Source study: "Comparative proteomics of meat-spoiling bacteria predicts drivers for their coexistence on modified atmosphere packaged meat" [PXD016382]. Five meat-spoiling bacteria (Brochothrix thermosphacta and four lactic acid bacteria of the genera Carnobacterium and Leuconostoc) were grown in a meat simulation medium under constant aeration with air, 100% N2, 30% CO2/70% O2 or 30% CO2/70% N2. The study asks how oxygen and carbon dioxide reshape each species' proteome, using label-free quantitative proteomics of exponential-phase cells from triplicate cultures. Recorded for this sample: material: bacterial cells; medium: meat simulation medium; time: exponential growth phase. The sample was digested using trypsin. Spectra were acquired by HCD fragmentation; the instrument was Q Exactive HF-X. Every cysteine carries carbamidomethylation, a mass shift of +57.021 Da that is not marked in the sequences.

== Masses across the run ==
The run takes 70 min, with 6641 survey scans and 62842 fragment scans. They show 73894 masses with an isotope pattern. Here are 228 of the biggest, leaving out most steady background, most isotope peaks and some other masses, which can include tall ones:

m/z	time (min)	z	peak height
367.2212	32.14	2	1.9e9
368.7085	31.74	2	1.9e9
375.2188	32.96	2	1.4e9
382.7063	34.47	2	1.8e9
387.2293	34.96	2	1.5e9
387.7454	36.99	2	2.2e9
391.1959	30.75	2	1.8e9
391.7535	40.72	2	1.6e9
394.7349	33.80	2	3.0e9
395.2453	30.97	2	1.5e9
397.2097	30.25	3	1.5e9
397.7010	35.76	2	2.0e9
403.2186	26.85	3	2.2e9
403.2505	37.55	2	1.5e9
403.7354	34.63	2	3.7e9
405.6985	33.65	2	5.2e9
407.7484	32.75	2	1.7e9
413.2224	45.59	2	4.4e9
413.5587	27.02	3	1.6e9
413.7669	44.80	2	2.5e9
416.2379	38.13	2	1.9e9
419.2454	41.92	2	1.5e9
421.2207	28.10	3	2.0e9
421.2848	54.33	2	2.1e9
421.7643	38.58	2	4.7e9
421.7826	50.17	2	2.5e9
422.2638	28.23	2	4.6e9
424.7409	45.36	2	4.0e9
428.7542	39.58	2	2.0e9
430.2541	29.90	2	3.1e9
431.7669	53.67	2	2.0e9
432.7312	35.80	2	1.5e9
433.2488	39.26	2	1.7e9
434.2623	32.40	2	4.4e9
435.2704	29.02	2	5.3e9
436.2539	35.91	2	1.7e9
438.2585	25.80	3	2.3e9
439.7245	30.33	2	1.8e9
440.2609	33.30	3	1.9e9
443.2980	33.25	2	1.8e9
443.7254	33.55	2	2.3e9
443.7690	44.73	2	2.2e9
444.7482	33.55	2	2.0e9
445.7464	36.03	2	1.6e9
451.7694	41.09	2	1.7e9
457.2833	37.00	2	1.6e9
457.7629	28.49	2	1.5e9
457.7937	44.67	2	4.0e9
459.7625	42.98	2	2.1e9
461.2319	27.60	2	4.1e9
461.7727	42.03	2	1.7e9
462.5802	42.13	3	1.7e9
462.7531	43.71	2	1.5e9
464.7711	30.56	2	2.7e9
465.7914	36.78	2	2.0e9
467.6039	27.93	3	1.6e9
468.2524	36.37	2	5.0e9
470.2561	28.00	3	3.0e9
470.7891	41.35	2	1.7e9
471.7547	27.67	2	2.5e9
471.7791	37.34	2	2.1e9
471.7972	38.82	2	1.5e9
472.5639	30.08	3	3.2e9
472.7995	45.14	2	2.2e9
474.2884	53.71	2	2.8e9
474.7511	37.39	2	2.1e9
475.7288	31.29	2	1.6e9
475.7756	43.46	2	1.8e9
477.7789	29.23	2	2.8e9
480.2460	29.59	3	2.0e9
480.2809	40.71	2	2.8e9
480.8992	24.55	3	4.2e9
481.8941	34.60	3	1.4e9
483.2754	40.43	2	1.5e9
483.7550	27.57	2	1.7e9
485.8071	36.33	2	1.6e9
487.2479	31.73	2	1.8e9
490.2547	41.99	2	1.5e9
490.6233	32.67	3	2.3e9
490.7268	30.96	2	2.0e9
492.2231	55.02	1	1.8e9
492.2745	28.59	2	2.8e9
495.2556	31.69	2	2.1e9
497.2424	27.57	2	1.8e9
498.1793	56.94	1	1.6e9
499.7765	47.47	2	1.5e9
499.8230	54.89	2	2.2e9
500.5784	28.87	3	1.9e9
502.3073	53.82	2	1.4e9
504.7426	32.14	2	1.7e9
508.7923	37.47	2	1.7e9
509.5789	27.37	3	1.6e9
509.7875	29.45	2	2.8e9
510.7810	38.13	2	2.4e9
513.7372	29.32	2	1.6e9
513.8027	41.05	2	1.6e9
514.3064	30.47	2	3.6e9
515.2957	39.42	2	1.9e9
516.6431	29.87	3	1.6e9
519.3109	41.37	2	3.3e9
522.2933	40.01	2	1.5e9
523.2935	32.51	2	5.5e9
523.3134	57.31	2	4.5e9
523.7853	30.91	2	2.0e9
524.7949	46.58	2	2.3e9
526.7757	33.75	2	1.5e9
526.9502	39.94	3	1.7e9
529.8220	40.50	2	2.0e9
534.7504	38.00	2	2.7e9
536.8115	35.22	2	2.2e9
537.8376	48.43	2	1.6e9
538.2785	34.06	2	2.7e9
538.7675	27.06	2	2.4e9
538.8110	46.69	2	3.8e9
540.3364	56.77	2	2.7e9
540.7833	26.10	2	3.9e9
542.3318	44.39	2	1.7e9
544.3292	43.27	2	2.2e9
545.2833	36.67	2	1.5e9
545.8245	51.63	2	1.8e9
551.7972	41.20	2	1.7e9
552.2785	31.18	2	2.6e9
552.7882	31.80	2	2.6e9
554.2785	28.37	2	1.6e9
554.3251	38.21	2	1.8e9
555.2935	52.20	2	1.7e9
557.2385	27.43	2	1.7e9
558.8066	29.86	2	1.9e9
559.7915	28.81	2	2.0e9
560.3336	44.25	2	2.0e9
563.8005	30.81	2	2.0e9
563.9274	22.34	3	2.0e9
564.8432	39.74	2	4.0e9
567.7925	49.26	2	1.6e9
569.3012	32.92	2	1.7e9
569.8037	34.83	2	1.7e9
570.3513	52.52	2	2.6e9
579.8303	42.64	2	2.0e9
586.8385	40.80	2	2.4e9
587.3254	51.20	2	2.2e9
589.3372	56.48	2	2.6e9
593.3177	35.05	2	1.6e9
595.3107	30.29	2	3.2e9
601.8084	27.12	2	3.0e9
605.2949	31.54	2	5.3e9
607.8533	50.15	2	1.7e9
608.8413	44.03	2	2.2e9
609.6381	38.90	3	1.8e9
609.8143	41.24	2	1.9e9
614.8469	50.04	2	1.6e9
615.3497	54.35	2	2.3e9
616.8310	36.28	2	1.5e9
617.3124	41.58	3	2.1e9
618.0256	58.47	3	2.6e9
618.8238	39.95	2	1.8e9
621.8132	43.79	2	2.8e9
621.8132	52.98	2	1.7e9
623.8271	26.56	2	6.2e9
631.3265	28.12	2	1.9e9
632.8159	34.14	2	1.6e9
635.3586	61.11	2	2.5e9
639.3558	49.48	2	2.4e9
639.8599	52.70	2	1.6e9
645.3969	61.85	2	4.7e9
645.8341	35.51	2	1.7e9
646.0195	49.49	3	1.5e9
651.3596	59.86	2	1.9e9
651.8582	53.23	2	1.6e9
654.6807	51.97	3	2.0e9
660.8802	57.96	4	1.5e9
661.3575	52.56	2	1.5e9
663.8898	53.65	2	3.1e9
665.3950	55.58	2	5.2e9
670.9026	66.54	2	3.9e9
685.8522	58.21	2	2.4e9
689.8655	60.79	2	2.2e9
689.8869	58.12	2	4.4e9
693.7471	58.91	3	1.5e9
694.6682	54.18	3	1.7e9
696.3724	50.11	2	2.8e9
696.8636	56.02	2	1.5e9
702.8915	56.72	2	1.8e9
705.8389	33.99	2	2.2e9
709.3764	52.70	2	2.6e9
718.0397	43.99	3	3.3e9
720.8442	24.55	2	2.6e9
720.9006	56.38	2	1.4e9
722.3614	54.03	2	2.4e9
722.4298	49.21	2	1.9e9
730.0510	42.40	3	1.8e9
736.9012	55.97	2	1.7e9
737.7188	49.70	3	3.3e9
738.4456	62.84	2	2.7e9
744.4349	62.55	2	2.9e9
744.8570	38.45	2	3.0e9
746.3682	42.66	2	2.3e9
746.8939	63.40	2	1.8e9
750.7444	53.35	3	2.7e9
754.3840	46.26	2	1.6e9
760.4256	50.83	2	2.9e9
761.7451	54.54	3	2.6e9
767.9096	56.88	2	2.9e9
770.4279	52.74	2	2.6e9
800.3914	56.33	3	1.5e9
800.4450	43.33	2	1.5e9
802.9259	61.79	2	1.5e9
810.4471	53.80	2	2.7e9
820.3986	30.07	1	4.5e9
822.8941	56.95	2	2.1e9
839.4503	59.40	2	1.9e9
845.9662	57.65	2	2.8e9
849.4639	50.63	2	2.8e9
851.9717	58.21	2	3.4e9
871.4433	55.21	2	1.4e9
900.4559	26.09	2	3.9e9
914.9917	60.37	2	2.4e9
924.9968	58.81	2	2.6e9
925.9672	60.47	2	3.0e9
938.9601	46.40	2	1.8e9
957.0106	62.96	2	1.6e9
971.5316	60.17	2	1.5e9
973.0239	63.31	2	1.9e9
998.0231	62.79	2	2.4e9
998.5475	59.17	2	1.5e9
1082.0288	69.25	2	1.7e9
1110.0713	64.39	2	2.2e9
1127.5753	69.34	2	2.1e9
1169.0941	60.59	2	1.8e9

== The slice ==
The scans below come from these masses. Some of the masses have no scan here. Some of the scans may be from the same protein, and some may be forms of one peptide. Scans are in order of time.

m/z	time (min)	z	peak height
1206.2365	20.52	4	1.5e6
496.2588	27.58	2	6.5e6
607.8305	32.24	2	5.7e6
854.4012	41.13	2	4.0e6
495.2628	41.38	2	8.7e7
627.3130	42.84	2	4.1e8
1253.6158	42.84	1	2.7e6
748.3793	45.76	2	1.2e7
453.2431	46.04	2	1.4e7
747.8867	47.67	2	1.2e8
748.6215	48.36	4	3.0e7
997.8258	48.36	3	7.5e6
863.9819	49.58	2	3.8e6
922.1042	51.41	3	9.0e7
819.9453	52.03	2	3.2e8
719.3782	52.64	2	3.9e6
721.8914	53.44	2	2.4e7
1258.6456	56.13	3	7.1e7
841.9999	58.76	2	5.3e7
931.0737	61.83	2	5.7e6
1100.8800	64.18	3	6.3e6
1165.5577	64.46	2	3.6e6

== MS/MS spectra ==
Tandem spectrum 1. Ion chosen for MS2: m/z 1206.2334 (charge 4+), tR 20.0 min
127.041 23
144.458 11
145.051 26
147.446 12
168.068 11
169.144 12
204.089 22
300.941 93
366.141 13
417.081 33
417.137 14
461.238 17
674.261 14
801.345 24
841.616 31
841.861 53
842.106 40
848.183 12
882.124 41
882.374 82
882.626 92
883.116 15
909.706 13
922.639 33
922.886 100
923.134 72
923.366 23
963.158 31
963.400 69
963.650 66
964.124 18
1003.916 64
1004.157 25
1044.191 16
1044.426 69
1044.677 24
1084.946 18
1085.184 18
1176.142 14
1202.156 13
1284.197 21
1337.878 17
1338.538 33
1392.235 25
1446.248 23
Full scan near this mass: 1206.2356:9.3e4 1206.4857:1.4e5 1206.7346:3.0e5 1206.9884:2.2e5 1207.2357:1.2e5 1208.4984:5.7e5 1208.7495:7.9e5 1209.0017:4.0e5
Fragment assignments: none
Proposed peptide: not identified

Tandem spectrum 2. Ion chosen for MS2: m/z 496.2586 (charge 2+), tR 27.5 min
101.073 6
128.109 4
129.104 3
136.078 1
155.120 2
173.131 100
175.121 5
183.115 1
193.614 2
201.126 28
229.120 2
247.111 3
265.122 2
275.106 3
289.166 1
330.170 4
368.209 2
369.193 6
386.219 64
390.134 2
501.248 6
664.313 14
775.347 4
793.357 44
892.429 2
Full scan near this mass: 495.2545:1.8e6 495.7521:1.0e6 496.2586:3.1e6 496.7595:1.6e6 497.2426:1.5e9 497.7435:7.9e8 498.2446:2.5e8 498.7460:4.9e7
Fragment assignments:
| m/z | ion |
|---|---|
| 892.43 | y8 |
| 201.13 | b2 +VT |
| 330.17 | y6-NH3 2+ |
| 183.12 | b2-H2O |
| 173.13 | a2 |
Proposed peptide: VTDETGLEK 0.90
Source protein: WxL domain-containing protein (RAK27_13230, A0AAW9JS57)

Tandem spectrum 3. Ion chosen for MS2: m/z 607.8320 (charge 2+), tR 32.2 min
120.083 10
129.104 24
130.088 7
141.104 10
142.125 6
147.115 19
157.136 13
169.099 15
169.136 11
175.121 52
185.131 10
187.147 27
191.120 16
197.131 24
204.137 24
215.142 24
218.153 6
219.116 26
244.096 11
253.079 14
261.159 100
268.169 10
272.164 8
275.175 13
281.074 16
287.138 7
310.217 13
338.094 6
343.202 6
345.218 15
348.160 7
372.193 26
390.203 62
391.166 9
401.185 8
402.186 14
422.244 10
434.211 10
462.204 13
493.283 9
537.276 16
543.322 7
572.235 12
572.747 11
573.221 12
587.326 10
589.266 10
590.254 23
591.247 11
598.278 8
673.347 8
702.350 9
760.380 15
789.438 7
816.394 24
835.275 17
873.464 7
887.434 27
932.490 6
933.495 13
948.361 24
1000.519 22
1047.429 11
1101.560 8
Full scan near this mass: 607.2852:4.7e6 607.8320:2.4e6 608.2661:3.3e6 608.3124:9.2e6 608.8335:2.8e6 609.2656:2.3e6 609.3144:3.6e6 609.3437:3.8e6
Fragment assignments:
| m/z | ion |
|---|---|
| 147.12 | y1 +K |
| 345.22 | y3 +PT |
| 587.33 | y6 +GNA |
| 702.35 | y7 +D |
| 816.39 | y8 +N |
| 887.43 | y9 +A |
| 1000.52 | y10 +L |
| 1101.56 | y11 +T |
| 215.14 | b2 +IT |
| 129.10 | y1-H2O |
| 130.09 | y1-NH3 |
| 197.13 | b2-H2O |
| 310.22 | b3-H2O |
| 187.15 | a2 |
Proposed peptide: ITLANDGNAPTK 0.99
Source protein: WxL domain-containing protein (RAK27_13230, A0AAW9JS57)

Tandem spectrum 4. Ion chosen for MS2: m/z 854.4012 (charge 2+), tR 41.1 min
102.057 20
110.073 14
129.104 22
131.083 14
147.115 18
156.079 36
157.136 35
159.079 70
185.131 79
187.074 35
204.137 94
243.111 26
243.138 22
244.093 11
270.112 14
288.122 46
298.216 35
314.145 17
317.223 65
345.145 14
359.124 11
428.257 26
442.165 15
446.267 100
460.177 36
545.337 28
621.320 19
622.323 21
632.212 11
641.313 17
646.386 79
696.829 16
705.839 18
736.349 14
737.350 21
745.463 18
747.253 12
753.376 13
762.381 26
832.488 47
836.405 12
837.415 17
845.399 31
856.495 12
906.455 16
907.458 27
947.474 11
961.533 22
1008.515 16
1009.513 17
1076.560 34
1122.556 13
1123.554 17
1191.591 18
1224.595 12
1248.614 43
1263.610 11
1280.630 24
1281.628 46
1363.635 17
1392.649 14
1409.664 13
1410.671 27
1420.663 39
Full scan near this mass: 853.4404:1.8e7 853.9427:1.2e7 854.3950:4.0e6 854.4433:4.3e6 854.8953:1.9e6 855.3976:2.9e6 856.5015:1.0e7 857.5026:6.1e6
Fragment assignments:
| m/z | ion |
|---|---|
| 147.12 | y1 +K |
| 204.14 | y2 +G |
| 317.22 | y3 +L |
| 446.27 | y4 +E |
| 545.34 | y5 +V |
| 646.39 | y6 +T |
| 832.49 | y8 +SV |
| 961.53 | y9 +E |
| 1076.56 | y10 +D |
| 1191.59 | y11 +D |
| 1248.61 | y12 +G |
| 1363.64 | y13 +D |
| 1420.66 | y14 +G |
| 159.08 | b2 +TG |
| 288.12 | b3 +E |
| 345.15 | b4 +G |
| 460.18 | b5 +D |
| 747.25 | b8 +GDD |
| 129.10 | y1-H2O |
| 428.26 | y4-H2O |
| 270.11 | b3-H2O |
| 442.17 | b5-H2O |
| 131.08 | a2 |
| 187.07 | internal GE |
| 243.14 | internal EL |
| 359.12 | internal GEGD |
| 102.06 | imm. E |
Proposed peptide: TGEGDGDDESVTVELGK 0.90
Source protein: TerD family protein (RAK27_13140, A0AAW9K838)
Another precursor seems to contribute: ALIEGTNTGIDGHLASH (2+, m/z 853.44): y1 156.08, b2 185.13, y2 243.11, b3 298.22, y6 621.32, y7 736.35, y9 906.46

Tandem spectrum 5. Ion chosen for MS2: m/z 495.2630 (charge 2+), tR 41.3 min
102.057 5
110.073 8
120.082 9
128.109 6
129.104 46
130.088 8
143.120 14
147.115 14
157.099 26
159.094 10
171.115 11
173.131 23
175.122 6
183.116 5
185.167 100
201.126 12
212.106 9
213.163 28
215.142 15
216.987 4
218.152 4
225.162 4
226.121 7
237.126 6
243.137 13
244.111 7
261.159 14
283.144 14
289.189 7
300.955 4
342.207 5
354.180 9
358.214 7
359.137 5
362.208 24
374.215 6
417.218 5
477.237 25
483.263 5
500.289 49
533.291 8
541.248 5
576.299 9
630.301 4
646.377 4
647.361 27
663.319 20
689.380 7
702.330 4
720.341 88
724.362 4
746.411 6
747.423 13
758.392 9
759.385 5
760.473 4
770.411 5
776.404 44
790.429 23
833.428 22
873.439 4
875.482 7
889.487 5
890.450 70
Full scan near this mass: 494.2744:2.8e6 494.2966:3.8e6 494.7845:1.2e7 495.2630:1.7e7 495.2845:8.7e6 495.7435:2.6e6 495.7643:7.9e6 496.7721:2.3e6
Fragment assignments:
| m/z | ion |
|---|---|
| 147.12 | y1 +K |
| 261.16 | y2 +N |
| 362.21 | y3 +T |
| 477.24 | y4 +D |
| 663.32 | y5 +W |
| 720.34 | y6 +G |
| 833.43 | y7 +L |
| 417.22 | y7 2+ |
| 890.45 | y8 +G |
| 157.10 | b2 +VG |
| 130.09 | y1-NH3 |
| 702.33 | y6-H2O |
| 129.10 | a2 |
| 359.14 | internal GWD |
| 159.09 | imm. W |
Proposed peptide: VGLGWDTNK 0.99
Source protein: TerD family protein (RAK27_13140, A0AAW9K838)
Another precursor seems to contribute: VIEFPNAAK (2+, m/z 494.78): b2 213.16, y2 218.15, y3 289.19, b3 342.21, y5 500.29, y6 647.36, y7 776.40, y8 889.49

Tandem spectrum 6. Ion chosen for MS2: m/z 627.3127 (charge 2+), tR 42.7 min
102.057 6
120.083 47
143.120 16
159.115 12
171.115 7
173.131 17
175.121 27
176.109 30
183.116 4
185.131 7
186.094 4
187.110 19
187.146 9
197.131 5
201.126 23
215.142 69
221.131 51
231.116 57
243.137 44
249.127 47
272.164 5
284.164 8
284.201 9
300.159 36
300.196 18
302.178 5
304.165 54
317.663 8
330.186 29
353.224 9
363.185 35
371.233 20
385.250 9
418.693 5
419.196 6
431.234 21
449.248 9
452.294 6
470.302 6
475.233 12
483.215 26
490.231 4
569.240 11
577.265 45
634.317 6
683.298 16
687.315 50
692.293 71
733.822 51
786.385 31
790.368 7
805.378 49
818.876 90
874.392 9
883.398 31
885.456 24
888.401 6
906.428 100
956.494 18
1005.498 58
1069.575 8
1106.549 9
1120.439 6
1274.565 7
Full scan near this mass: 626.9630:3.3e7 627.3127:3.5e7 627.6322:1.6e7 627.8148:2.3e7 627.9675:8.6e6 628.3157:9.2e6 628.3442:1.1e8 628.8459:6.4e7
Fragment assignments:
| m/z | ion |
|---|---|
| 175.12 | y1 +R |
| 304.17 | y2 +E |
| 419.20 | y3 +D |
| 490.23 | y4 +A |
| 577.27 | y5 +S |
| 692.29 | y6 +D |
| 805.38 | y7 +I |
| 906.43 | y8 +T |
| 1005.50 | y9 +V |
| 1106.55 | y10 +T |
| 249.13 | b2 +FT |
| 449.25 | b4 +VT |
| 231.12 | b2-H2O |
| 330.19 | b3-H2O |
| 431.23 | b4-H2O |
| 221.13 | a2 |
| 173.13 | internal TV-CO |
| 183.12 | internal TV-H2O |
| 187.15 | internal TI-CO |
| 197.13 | internal TI-H2O |
| 201.13 | internal TV |
| 215.14 | internal TI |
| 102.06 | imm. E |
| 120.08 | imm. F |
Proposed peptide: FTVTIDSADER 0.99
Source protein: TerD family protein (RAK27_13140, A0AAW9K838)

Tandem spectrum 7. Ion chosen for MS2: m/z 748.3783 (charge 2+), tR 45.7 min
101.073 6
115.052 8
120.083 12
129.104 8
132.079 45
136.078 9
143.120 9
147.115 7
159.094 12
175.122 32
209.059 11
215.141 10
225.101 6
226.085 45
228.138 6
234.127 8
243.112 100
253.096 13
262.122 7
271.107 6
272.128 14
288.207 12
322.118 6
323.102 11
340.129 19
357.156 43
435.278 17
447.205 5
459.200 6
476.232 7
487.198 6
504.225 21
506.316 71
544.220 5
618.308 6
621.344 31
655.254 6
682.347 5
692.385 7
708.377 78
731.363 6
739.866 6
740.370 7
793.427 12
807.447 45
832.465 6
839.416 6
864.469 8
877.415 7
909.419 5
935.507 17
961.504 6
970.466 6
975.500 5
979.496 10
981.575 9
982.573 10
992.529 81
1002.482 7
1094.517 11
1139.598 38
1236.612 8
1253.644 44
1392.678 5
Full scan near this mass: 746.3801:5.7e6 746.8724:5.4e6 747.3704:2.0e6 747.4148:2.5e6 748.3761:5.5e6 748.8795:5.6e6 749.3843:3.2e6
Fragment assignments:
| m/z | ion |
|---|---|
| 175.12 | y1 +R |
| 288.21 | y2 +I |
| 435.28 | y3 +F |
| 506.32 | y4 +A |
| 621.34 | y5 +N(deam) |
| 708.38 | y6 +S |
| 807.45 | y7 +V |
| 935.51 | y8 +Q |
| 992.53 | y9 +G |
| 1139.60 | y10 +F |
| 1253.64 | y11 +N |
| 243.11 | b2 +NQ |
| 357.16 | b3 +N |
| 504.23 | b4 +F |
| 975.50 | y9-NH3 |
| 1236.61 | y11-NH3 |
| 682.35 | y12-H2O 2+ |
| 225.10 | b2-H2O |
| 226.09 | b2-NH3 |
| 340.13 | b3-NH3 |
| 487.20 | b4-NH3 |
| 544.22 | b5-NH3 |
| 476.23 | a4 |
| 739.87 | precursor-NH3 2+ |
| 228.14 | internal QV |
| 234.13 | internal NF-CO |
| 262.12 | internal NF |
| 447.21 | internal QNFG |
| 101.07 | imm. Q |
| 120.08 | imm. F |
| 740.37 | precursor-NH3 2+ M+1 |
Proposed peptide: NQNFGQVSN(deam)AFIR 0.99
Source protein: TerD family protein (RAK27_13140, A0AAW9K838)

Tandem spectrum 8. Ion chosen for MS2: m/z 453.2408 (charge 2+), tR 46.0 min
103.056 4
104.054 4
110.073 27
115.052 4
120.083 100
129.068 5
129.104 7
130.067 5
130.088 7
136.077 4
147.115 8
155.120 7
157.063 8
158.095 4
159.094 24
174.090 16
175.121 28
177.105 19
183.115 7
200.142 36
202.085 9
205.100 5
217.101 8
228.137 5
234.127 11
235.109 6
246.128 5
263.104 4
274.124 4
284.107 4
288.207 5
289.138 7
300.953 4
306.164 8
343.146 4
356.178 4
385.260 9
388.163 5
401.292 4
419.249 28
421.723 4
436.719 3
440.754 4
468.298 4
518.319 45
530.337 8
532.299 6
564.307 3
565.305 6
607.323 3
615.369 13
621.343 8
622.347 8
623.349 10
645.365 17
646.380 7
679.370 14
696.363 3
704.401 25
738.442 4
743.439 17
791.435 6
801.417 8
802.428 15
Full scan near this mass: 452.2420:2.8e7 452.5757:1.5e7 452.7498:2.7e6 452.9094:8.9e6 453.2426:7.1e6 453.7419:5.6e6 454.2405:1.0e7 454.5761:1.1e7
Fragment assignments:
| m/z | ion |
|---|---|
| 175.12 | y1 +R |
| 306.16 | y2 +M |
| 419.25 | y3 +I |
| 518.32 | y4 +V |
| 704.40 | y5 +W |
| 791.44 | y6 +S |
| 202.09 | b2 +NS |
| 388.16 | b3 +W |
| 158.10 | y1-NH3 |
| 289.14 | y2-NH3 |
| 174.09 | a2 |
| 104.05 | imm. M |
| 159.09 | imm. W |
Proposed peptide: NSWVIMR 0.90
Source protein: ABC transporter permease (RAK27_06870, A0AAW9K3U4)

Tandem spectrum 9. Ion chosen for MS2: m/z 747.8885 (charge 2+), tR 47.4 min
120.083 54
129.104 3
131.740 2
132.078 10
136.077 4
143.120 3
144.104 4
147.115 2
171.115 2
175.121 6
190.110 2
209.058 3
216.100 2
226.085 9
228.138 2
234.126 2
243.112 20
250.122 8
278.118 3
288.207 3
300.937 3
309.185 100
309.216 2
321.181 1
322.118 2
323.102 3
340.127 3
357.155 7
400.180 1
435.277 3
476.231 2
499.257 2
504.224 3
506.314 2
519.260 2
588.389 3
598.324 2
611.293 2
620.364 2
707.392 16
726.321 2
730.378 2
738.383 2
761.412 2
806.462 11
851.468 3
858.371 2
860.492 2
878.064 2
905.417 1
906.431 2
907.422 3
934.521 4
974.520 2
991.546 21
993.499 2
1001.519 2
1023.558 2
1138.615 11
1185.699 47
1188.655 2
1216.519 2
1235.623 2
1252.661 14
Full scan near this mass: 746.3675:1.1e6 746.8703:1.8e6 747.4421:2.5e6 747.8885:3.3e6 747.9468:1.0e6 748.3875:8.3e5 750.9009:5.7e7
Relative to scan 7, this peptide measures about 0.98 Da lighter. Recurring here: that scan's b2, b3, b4, y1, y2, y3 and y4. Moved by the same mass: that scan's y5 to 620.36, y6 to 707.39, y7 to 806.46, y8 to 934.52, y9 to 991.55.
Fragment assignments:
| m/z | ion |
|---|---|
| 175.12 | y1 +R |
| 288.21 | y2 +I |
| 435.28 | y3 +F |
| 506.31 | y4 +A |
| 620.36 | y5 +N |
| 707.39 | y6 +S |
| 806.46 | y7 +V |
| 934.52 | y8 +Q |
| 991.55 | y9 +G |
| 1138.62 | y10 +F |
| 1252.66 | y11 +N |
| 243.11 | b2 +NQ |
| 357.16 | b3 +N |
| 504.22 | b4 +F |
| 974.52 | y9-NH3 |
| 1235.62 | y11-NH3 |
| 226.09 | b2-NH3 |
| 340.13 | b3-NH3 |
| 476.23 | a4 |
| 228.14 | internal QV |
| 120.08 | imm. F |
Proposed peptide: NQNFGQVSNAFIR 0.99
Source protein: TerD family protein (RAK27_13140, A0AAW9K838)

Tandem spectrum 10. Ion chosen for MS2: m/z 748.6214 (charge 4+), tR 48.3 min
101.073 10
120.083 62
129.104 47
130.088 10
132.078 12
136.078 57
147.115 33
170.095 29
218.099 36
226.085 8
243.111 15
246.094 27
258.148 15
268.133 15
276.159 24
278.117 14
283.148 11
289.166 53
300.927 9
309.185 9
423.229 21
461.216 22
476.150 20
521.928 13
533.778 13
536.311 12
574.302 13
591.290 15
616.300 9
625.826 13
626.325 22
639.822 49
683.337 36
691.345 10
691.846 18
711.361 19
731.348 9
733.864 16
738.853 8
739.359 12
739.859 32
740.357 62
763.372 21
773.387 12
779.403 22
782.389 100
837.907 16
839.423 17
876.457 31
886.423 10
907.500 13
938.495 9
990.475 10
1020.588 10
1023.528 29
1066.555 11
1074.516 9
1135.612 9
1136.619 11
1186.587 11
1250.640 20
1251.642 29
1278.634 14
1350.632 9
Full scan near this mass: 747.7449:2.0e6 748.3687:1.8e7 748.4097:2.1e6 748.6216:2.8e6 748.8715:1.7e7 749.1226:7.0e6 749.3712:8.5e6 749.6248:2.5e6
Fragment assignments:
| m/z | ion |
|---|---|
| 289.17 | y2 +NR |
| 461.22 | y4 +GD |
| 574.30 | y5 +L |
| 711.36 | y6 +H |
| 839.42 | y7 +Q |
| 938.50 | y8 +V |
| 1066.56 | y10 +GA |
| 533.78 | y10 2+ |
| 591.29 | y11 2+ +D |
| 1278.63 | y12 +P |
| 639.82 | y12 2+ |
| 683.34 | y13 2+ +S |
| 733.86 | y14 2+ +T |
| 782.39 | y15 2+ +P |
| 521.93 | y15 3+ |
| 616.30 | b6 |
| 763.37 | b7 +F |
| 876.46 | b8 +I |
| 1023.53 | b9 +F |
| 1186.59 | b10 +Y |
| 773.39 | y15-H2O 2+ |
| 837.91 | y16-NH3 2+ |
| 243.11 | internal NQ |
| 278.12 | internal YN |
| 101.07 | imm. Q |
| 120.08 | imm. F |
| 136.08 | imm. Y |
Proposed peptide: VKSDADFIFYNQPTSPDGAVQHLGDNR 0.99
Source protein: TerD family protein (RAK27_13140, A0AAW9K838)
Another precursor seems to contribute: NMDDLKNELFEK (2+, m/z 748.37): y1 147.12, b2 246.09, y2 276.16, y3 423.23, b4 476.15, y4 536.31, y6 779.40, y7 907.50, y8 1020.59, y9 1135.61, y10 1250.64

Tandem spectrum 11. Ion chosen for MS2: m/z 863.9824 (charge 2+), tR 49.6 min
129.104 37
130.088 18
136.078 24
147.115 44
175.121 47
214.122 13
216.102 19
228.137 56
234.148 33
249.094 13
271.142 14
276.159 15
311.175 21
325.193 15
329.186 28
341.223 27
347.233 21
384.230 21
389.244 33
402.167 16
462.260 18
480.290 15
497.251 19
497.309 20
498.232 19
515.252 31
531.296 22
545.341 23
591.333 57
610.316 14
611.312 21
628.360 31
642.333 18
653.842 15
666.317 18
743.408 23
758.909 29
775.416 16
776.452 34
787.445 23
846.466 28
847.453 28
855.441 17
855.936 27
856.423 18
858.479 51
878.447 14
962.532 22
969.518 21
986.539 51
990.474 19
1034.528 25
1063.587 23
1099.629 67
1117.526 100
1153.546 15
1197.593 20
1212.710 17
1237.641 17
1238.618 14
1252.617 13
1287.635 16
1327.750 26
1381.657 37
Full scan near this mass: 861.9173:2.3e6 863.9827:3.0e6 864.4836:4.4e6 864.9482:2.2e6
Fragment assignments:
| m/z | ion |
|---|---|
| 147.12 | y1 +K |
| 276.16 | y2 +E |
| 389.24 | y3 +I |
| 545.34 | y5 +GV |
| 787.45 | y7 +NQ |
| 858.48 | y8 +A |
| 986.54 | y9 +Q |
| 1099.63 | y10 +L |
| 1212.71 | y11 +I |
| 1327.75 | y12 +D |
| 228.14 | b2 +LN |
| 329.19 | b3 +T |
| 515.25 | b5 +AD |
| 129.10 | y1-H2O |
| 130.09 | y1-NH3 |
| 969.52 | y9-NH3 |
| 311.18 | b3-H2O |
| 611.31 | b6-NH3 |
| 402.17 | internal NTAD |
Proposed peptide: LNTADILQANQGVIEK 0.99
Source protein: WxL domain-containing protein (RAK27_13230, A0AAW9JS57)
Another precursor seems to contribute: RAGLEDYANYIDLSK (2+, m/z 864.44): y2 234.15, y3 347.23, y4 462.26, b6 642.33, b9 990.47, b10 1153.55, b12 1381.66

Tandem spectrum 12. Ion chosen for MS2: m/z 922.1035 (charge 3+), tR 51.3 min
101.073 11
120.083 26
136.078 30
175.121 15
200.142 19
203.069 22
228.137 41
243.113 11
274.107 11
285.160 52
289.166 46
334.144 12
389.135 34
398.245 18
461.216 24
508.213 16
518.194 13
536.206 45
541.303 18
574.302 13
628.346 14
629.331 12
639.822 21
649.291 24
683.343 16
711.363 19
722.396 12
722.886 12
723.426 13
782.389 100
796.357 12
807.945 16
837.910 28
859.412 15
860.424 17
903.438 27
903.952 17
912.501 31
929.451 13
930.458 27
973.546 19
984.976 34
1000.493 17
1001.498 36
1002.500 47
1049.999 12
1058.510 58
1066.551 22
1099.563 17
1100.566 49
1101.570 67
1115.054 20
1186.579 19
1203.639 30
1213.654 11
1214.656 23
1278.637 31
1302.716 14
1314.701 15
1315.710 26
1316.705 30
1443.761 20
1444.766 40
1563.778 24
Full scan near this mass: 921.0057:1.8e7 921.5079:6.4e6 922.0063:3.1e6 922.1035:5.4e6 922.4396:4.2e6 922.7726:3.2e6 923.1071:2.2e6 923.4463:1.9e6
Relative to scan 10, this peptide measures about 227.17 Da lighter. Shared peaks include that scan's y4, y5, y6, y10, y12, y12 2+, y13 2+ and y15 2+. Moved by the same mass: scan 10's b6 to 389.14 (b4 here), b7 to 536.21 (b5 here), b8 to 649.29 (b6 here), b9 to 796.36 (b7 here).
Fragment assignments:
| m/z | ion |
|---|---|
| 175.12 | y1 +R |
| 289.17 | y2 +N |
| 461.22 | y4 +GD |
| 574.30 | y5 +L |
| 711.36 | y6 +H |
| 1066.55 | y10 |
| 1278.64 | y12 +PD |
| 639.82 | y12 2+ |
| 683.34 | y13 2+ +S |
| 1563.78 | y15 +PT |
| 782.39 | y15 2+ |
| 903.44 | y17 2+ +NQ |
| 984.98 | y18 2+ +Y |
| 1058.51 | y19 2+ +F |
| 1115.05 | y20 2+ +I |
| 203.07 | b2 +SD |
| 274.11 | b3 +A |
| 389.14 | b4 +D |
| 536.21 | b5 +F |
| 649.29 | b6 +I |
| 796.36 | b7 +F |
| 837.91 | y16-NH3 2+ |
| 1050.00 | y19-NH3 2+ |
| 518.19 | b5-H2O |
| 508.21 | a5 |
| 200.14 | internal VQ-CO |
| 228.14 | internal VQ |
| 243.11 | internal NQ |
| 334.14 | internal ADF |
| 101.07 | imm. Q |
| 120.08 | imm. F |
| 136.08 | imm. Y |
Proposed peptide: SDADFIFYNQPTSPDGAVQHLGDNR 0.99
Source protein: TerD family protein (RAK27_13140, A0AAW9K838)

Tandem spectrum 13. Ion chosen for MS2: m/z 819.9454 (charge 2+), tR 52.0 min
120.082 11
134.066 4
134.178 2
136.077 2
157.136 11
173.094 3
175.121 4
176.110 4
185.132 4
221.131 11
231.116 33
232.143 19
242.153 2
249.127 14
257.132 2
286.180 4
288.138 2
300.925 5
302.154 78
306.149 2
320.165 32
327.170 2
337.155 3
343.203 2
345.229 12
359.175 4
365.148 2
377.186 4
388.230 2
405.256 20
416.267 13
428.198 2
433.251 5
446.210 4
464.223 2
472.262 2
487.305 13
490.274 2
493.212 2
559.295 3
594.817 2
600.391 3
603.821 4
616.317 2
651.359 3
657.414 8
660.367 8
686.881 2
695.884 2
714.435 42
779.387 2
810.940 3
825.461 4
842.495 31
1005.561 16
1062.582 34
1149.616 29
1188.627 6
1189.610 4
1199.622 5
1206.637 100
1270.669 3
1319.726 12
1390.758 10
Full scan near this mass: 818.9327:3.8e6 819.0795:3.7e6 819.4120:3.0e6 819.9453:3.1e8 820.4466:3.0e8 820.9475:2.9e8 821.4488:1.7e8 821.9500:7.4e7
Fragment assignments:
| m/z | ion |
|---|---|
| 175.12 | y1 +R |
| 232.14 | y2 +G |
| 345.23 | y3 +L |
| 416.27 | y4 +A |
| 487.31 | y5 +A |
| 600.39 | y6 +L |
| 657.41 | y7 +G |
| 714.44 | y8 +G |
| 842.50 | y9 +Q |
| 1005.56 | y10 +Y |
| 1062.58 | y11 +G |
| 1149.62 | y12 +S |
| 1206.64 | y13 +G |
| 603.82 | y13 2+ |
| 1319.73 | y14 +I |
| 660.37 | y14 2+ |
| 1390.76 | y15 +A |
| 695.88 | y15 2+ |
| 249.13 | b2 +FT |
| 320.17 | b3 +A |
| 433.25 | b4 +I |
| 490.27 | b5 +G |
| 825.46 | y9-NH3 |
| 1188.63 | y13-H2O |
| 1189.61 | y13-NH3 |
| 594.82 | y13-H2O 2+ |
| 651.36 | y14-H2O 2+ |
| 686.88 | y15-H2O 2+ |
| 231.12 | b2-H2O |
| 302.15 | b3-H2O |
| 472.26 | b5-H2O |
| 559.30 | b6-H2O |
| 616.32 | b7-H2O |
| 779.39 | b8-H2O |
| 221.13 | a2 |
| 405.26 | a4 |
| 810.94 | precursor-H2O 2+ |
| 157.14 | internal AI-CO |
| 173.09 | internal TA |
| 185.13 | internal AI |
| 242.15 | internal AIG |
| 286.18 | internal TAI |
| 343.20 | internal TAIG |
| 365.15 | internal GSGY |
| 120.08 | imm. F |
| 136.08 | imm. Y |
Proposed peptide: FTAIGSGYQGGLAALGR 0.99
Source protein: TerD family protein (RAK27_13140, A0AAW9K838)

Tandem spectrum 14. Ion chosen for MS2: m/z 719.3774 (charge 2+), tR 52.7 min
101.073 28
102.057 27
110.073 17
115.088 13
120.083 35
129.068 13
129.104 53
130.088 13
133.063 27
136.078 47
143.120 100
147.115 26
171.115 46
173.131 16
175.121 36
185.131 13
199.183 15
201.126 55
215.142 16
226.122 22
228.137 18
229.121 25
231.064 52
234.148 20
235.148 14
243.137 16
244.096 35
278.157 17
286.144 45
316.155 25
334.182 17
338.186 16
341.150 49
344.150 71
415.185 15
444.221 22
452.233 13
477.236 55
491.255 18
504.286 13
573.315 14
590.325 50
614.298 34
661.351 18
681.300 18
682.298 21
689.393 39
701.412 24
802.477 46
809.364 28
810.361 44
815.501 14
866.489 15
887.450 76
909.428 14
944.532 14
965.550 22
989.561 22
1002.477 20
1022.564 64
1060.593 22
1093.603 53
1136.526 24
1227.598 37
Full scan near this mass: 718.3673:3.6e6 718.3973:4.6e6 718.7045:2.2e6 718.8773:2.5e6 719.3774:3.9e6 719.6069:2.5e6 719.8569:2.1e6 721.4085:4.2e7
Fragment assignments:
| m/z | ion |
|---|---|
| 147.12 | y1 +K |
| 234.15 | y2 +S |
| 477.24 | y4 +NE |
| 590.33 | y5 +I |
| 689.39 | y6 +V |
| 802.48 | y7 +L |
| 965.55 | y8 +Y |
| 1022.56 | y9 +G |
| 1093.60 | y10 +A |
| 231.06 | b2 +DD |
| 344.15 | b3 +I |
| 415.19 | b4 +A |
| 129.10 | y1-H2O |
| 130.09 | y1-NH3 |
| 316.16 | a3 |
| 334.18 | internal GYL |
| 102.06 | imm. E |
| 136.08 | imm. Y |
Proposed peptide: DDIAGYLVINESK isolated at M+1 0.99
Source protein: ABC transporter permease (RAK27_06870, A0AAW9K3U4)

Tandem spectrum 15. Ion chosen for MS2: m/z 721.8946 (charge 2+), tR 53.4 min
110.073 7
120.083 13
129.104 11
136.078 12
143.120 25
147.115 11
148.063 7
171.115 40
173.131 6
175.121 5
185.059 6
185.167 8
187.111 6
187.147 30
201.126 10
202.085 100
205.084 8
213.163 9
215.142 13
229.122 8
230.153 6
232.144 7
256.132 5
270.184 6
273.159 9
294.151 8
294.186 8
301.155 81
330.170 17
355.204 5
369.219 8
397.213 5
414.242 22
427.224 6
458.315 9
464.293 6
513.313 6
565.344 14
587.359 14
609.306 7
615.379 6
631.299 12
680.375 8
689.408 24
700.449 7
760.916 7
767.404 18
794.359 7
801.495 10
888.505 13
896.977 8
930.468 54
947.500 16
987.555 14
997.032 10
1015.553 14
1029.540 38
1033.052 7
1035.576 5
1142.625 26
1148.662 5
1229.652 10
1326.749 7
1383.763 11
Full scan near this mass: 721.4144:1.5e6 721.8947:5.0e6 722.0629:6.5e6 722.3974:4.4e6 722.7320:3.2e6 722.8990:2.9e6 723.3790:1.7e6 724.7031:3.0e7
Fragment assignments:
| m/z | ion |
|---|---|
| 147.12 | y1 +K |
| 294.19 | y2 +F |
| 464.29 | y4 +GL |
| 565.34 | y5 +T |
| 680.38 | y6 +D |
| 767.40 | y7 +S |
| 930.47 | y8 +Y |
| 1029.54 | y9 +V |
| 1142.63 | y10 +L |
| 202.09 | b2 +SN |
| 301.16 | b3 +V |
| 414.24 | b4 +L |
| 513.31 | b5 +V |
| 129.10 | y1-H2O |
| 185.06 | b2-NH3 |
| 397.21 | b4-NH3 |
| 273.16 | a3 |
| 143.12 | internal GL-CO |
| 171.12 | internal GL |
| 185.17 | internal VL-CO |
| 213.16 | internal VL |
| 120.08 | imm. F |
| 136.08 | imm. Y |
Proposed peptide: SNVLVYSDTGLFK 0.90
Source protein: ABC transporter permease (RAK27_06870, A0AAW9K3U4)

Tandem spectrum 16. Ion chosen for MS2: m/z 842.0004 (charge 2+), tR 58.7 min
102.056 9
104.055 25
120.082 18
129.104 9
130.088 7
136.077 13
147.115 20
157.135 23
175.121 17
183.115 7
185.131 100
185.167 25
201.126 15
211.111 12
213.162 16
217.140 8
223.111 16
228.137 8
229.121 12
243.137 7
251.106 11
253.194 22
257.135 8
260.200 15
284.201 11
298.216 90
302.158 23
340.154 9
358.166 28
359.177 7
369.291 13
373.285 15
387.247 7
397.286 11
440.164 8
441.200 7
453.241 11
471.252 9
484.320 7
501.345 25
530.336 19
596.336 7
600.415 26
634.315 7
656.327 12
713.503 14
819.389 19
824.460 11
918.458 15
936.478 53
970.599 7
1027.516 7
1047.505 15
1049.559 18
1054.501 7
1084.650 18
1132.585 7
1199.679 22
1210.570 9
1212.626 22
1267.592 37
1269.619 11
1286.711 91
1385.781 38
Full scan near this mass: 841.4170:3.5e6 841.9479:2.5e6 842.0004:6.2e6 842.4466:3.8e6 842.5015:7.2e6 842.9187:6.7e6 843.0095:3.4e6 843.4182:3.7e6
Fragment assignments:
| m/z | ion |
|---|---|
| 147.12 | y1 +K |
| 260.20 | y2 +L |
| 373.29 | y3 +L |
| 501.35 | y4 +Q |
| 600.42 | y5 +V |
| 713.50 | y6 +I |
| 970.60 | y8 +QE |
| 1084.65 | y9 +N |
| 1199.68 | y10 +D |
| 1286.71 | y11 +S |
| 1385.78 | y12 +V |
| 185.13 | b2 +IA |
| 298.22 | b3 +I |
| 397.29 | b4 +V |
| 484.32 | b5 +S |
| 129.10 | y1-H2O |
| 130.09 | y1-NH3 |
| 157.14 | a2 |
| 369.29 | a4 |
| 185.17 | internal IV-CO |
| 213.16 | internal IV |
| 228.14 | internal VQ |
| 243.14 | internal EI |
| 284.20 | internal AIV |
| 102.06 | imm. E |
Proposed peptide: IAIVSDNQEIVQLLK 0.99
Source protein: ABC transporter permease (RAK27_06870, A0AAW9K3U4)

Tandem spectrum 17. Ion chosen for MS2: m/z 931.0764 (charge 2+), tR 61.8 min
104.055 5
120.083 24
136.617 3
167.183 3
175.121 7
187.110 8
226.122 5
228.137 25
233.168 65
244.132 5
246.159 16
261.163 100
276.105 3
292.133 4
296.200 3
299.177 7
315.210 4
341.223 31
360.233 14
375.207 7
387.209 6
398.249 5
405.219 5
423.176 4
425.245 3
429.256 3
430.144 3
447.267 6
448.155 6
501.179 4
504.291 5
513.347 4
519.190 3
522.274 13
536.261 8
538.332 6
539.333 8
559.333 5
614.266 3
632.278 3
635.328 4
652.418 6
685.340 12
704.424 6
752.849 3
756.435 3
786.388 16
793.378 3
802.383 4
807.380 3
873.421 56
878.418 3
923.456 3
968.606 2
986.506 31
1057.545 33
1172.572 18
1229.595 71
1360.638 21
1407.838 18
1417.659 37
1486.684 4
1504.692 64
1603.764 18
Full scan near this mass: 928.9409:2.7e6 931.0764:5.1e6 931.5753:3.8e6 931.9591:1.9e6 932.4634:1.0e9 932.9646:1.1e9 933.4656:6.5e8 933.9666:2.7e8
Fragment assignments:
| m/z | ion |
|---|---|
| 513.35 | y5 |
| 756.44 | y7 +NE |
| 1407.84 | y14 |
| 704.42 | y14 2+ |
| 228.14 | b2 +LN |
| 341.22 | b3 +L |
Proposed peptide: LNLLPAGTLLVNEPGVIK 0.90
Source protein: WxL domain-containing protein (RAK27_13230, A0AAW9JS57)

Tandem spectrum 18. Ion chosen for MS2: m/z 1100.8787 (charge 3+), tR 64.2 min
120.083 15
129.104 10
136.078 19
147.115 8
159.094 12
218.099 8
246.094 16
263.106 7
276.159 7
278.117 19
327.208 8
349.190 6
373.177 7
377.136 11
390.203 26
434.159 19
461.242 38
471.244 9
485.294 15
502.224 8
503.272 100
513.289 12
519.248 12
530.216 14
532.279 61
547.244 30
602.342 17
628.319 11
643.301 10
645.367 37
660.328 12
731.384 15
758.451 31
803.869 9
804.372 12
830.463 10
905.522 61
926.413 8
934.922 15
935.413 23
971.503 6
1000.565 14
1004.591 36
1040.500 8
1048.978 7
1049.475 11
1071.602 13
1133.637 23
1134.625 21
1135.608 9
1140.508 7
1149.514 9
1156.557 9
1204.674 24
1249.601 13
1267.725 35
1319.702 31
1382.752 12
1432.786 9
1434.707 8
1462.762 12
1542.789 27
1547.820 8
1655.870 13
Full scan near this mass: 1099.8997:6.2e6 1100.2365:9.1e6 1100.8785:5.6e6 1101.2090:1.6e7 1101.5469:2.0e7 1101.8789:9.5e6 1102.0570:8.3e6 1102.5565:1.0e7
Fragment assignments:
| m/z | ion |
|---|---|
| 147.12 | y1 +K |
| 276.16 | y2 +E |
| 390.20 | y3 +N |
| 461.24 | y4 +A |
| 532.28 | y5 +A |
| 645.37 | y6 +L |
| 758.45 | y7 +L |
| 905.52 | y8 +F |
| 1004.59 | y9 +V |
| 1133.64 | y10 +E |
| 1204.67 | y11 +A |
| 1319.70 | y12 +D |
| 1432.79 | y13 +L |
| 1547.82 | y14 +D |
| 327.21 | b4 |
| 513.29 | b5 +W |
| 628.32 | b6 +D |
| 971.50 | b9 +TNK |
| 1249.60 | b11 +YD |
| 803.87 | b15 2+ |
| 934.92 | b17 2+ +FD |
| 1048.98 | b19 2+ +LD |
| 373.18 | y3-NH3 |
| 1156.56 | y21-H2O 2+ |
| 926.41 | b17-NH3 2+ |
| 1140.51 | b21-NH3 2+ |
| 129.10 | a2 |
| 485.29 | a5 |
| 263.11 | internal DF |
| 120.08 | imm. F |
| 136.08 | imm. Y |
| 159.09 | imm. W |
| 804.37 | b15 2+ M+1 |
| 1049.48 | b19 2+ M+1 |
Proposed peptide: VGLGWDTNKYDGQGDFDLDAEVFLLAANEK 0.99
Source protein: TerD family protein (RAK27_13140, A0AAW9K838)

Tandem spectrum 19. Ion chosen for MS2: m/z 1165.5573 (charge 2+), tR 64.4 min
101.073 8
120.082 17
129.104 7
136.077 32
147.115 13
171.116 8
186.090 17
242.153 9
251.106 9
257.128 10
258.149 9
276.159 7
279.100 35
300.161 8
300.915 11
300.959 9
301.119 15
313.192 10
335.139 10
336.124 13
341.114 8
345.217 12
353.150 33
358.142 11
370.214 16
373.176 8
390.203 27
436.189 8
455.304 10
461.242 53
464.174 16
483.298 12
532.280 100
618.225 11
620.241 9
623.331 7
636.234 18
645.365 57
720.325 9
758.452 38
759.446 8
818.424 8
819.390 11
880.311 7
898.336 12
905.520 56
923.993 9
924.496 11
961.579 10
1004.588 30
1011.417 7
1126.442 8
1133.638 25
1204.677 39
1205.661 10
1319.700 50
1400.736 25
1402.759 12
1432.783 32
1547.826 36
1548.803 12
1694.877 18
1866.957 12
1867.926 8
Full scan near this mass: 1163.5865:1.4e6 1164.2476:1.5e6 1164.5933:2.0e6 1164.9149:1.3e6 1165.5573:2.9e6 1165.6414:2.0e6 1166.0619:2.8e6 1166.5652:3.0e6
Against scan 18, this peptide measures about 970.51 Da lighter. Shared peaks include scan 18's y7, y8, y9, y10, y11, y12, y13 and y14.
Fragment assignments:
| m/z | ion |
|---|---|
| 147.12 | y1 +K |
| 276.16 | y2 +E |
| 390.20 | y3 +N |
| 461.24 | y4 +A |
| 532.28 | y5 +A |
| 645.37 | y6 +L |
| 758.45 | y7 +L |
| 905.52 | y8 +F |
| 1004.59 | y9 +V |
| 1133.64 | y10 +E |
| 1204.68 | y11 +A |
| 1319.70 | y12 +D |
| 1432.78 | y13 +L |
| 1547.83 | y14 +D |
| 1694.88 | y15 +F |
| 1866.96 | y17 +GD |
| 279.10 | b2 +YD |
| 336.12 | b3 +G |
| 636.23 | b6 +QGD |
| 898.34 | b8 +FD |
| 1011.42 | b9 +L |
| 1126.44 | b10 +D |
| 129.10 | y1-H2O |
| 258.15 | y2-H2O |
| 373.18 | y3-NH3 |
| 618.23 | b6-H2O |
| 880.31 | b8-H2O |
| 251.11 | a2 |
| 186.09 | internal GQ |
| 257.13 | internal AAN |
| 300.16 | internal LDA |
| 301.12 | internal DGQ |
| 358.14 | internal DGQG |
| 370.21 | internal LAAN |
| 101.07 | imm. Q |
| 120.08 | imm. F |
| 136.08 | imm. Y |
Proposed peptide: YDGQGDFDLDAEVFLLAANEK 0.99
Source protein: TerD family protein (RAK27_13140, A0AAW9K838)

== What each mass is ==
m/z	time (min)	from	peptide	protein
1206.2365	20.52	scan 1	no label	-
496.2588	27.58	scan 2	VTDETGLEK	WxL domain-containing protein (A0AAW9JS57)
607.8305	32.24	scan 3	ITLANDGNAPTK	WxL domain-containing protein (A0AAW9JS57)
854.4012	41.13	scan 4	TGEGDGDDESVTVELGK	TerD family protein (A0AAW9K838)
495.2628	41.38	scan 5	VGLGWDTNK	TerD family protein (A0AAW9K838)
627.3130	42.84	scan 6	FTVTIDSADER	TerD family protein (A0AAW9K838)
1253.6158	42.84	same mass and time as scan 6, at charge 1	FTVTIDSADER	TerD family protein (A0AAW9K838)
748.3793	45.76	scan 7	NQNFGQVSN(deam)AFIR	TerD family protein (A0AAW9K838)
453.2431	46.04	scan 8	NSWVIMR	ABC transporter permease (A0AAW9K3U4)
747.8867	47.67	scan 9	NQNFGQVSNAFIR	TerD family protein (A0AAW9K838)
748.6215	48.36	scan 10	VKSDADFIFYNQPTSPDGAVQHLGDNR	TerD family protein (A0AAW9K838)
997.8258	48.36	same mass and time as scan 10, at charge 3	VKSDADFIFYNQPTSPDGAVQHLGDNR	TerD family protein (A0AAW9K838)
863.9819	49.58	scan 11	LNTADILQANQGVIEK	WxL domain-containing protein (A0AAW9JS57)
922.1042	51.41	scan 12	SDADFIFYNQPTSPDGAVQHLGDNR	TerD family protein (A0AAW9K838)
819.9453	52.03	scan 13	FTAIGSGYQGGLAALGR	TerD family protein (A0AAW9K838)
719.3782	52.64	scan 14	DDIAGYLVINESK isolated at M+1	ABC transporter permease (A0AAW9K3U4)
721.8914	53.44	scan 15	SNVLVYSDTGLFK	ABC transporter permease (A0AAW9K3U4)
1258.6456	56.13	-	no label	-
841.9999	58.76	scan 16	IAIVSDNQEIVQLLK	ABC transporter permease (A0AAW9K3U4)
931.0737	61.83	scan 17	LNLLPAGTLLVNEPGVIK	WxL domain-containing protein (A0AAW9JS57)
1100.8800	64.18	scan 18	VGLGWDTNKYDGQGDFDLDAEVFLLAANEK	TerD family protein (A0AAW9K838)
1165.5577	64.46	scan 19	YDGQGDFDLDAEVFLLAANEK	TerD family protein (A0AAW9K838)

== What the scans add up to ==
- Scans 2, 3, 11 and 17: 4 peptides of WxL domain-containing protein (RAK27_13230, A0AAW9JS57). These scans cover residues 85-100, 110-121, 138-146 and 217-234 of its 1043 residues.
- Scans 4, 5, 6, 7, 9, 10, 12, 13, 18 and 19: 9 peptides of TerD family protein (RAK27_13140, A0AAW9K838). These scans cover residues 25-98, 108-131 and 170-186 of its 193 residues.
- Scans 8, 14, 15 and 16: 4 peptides of ABC transporter permease (RAK27_06870, A0AAW9K3U4). These scans cover residues 51-65, 90-102, 391-403 and 407-413 of its 419 residues.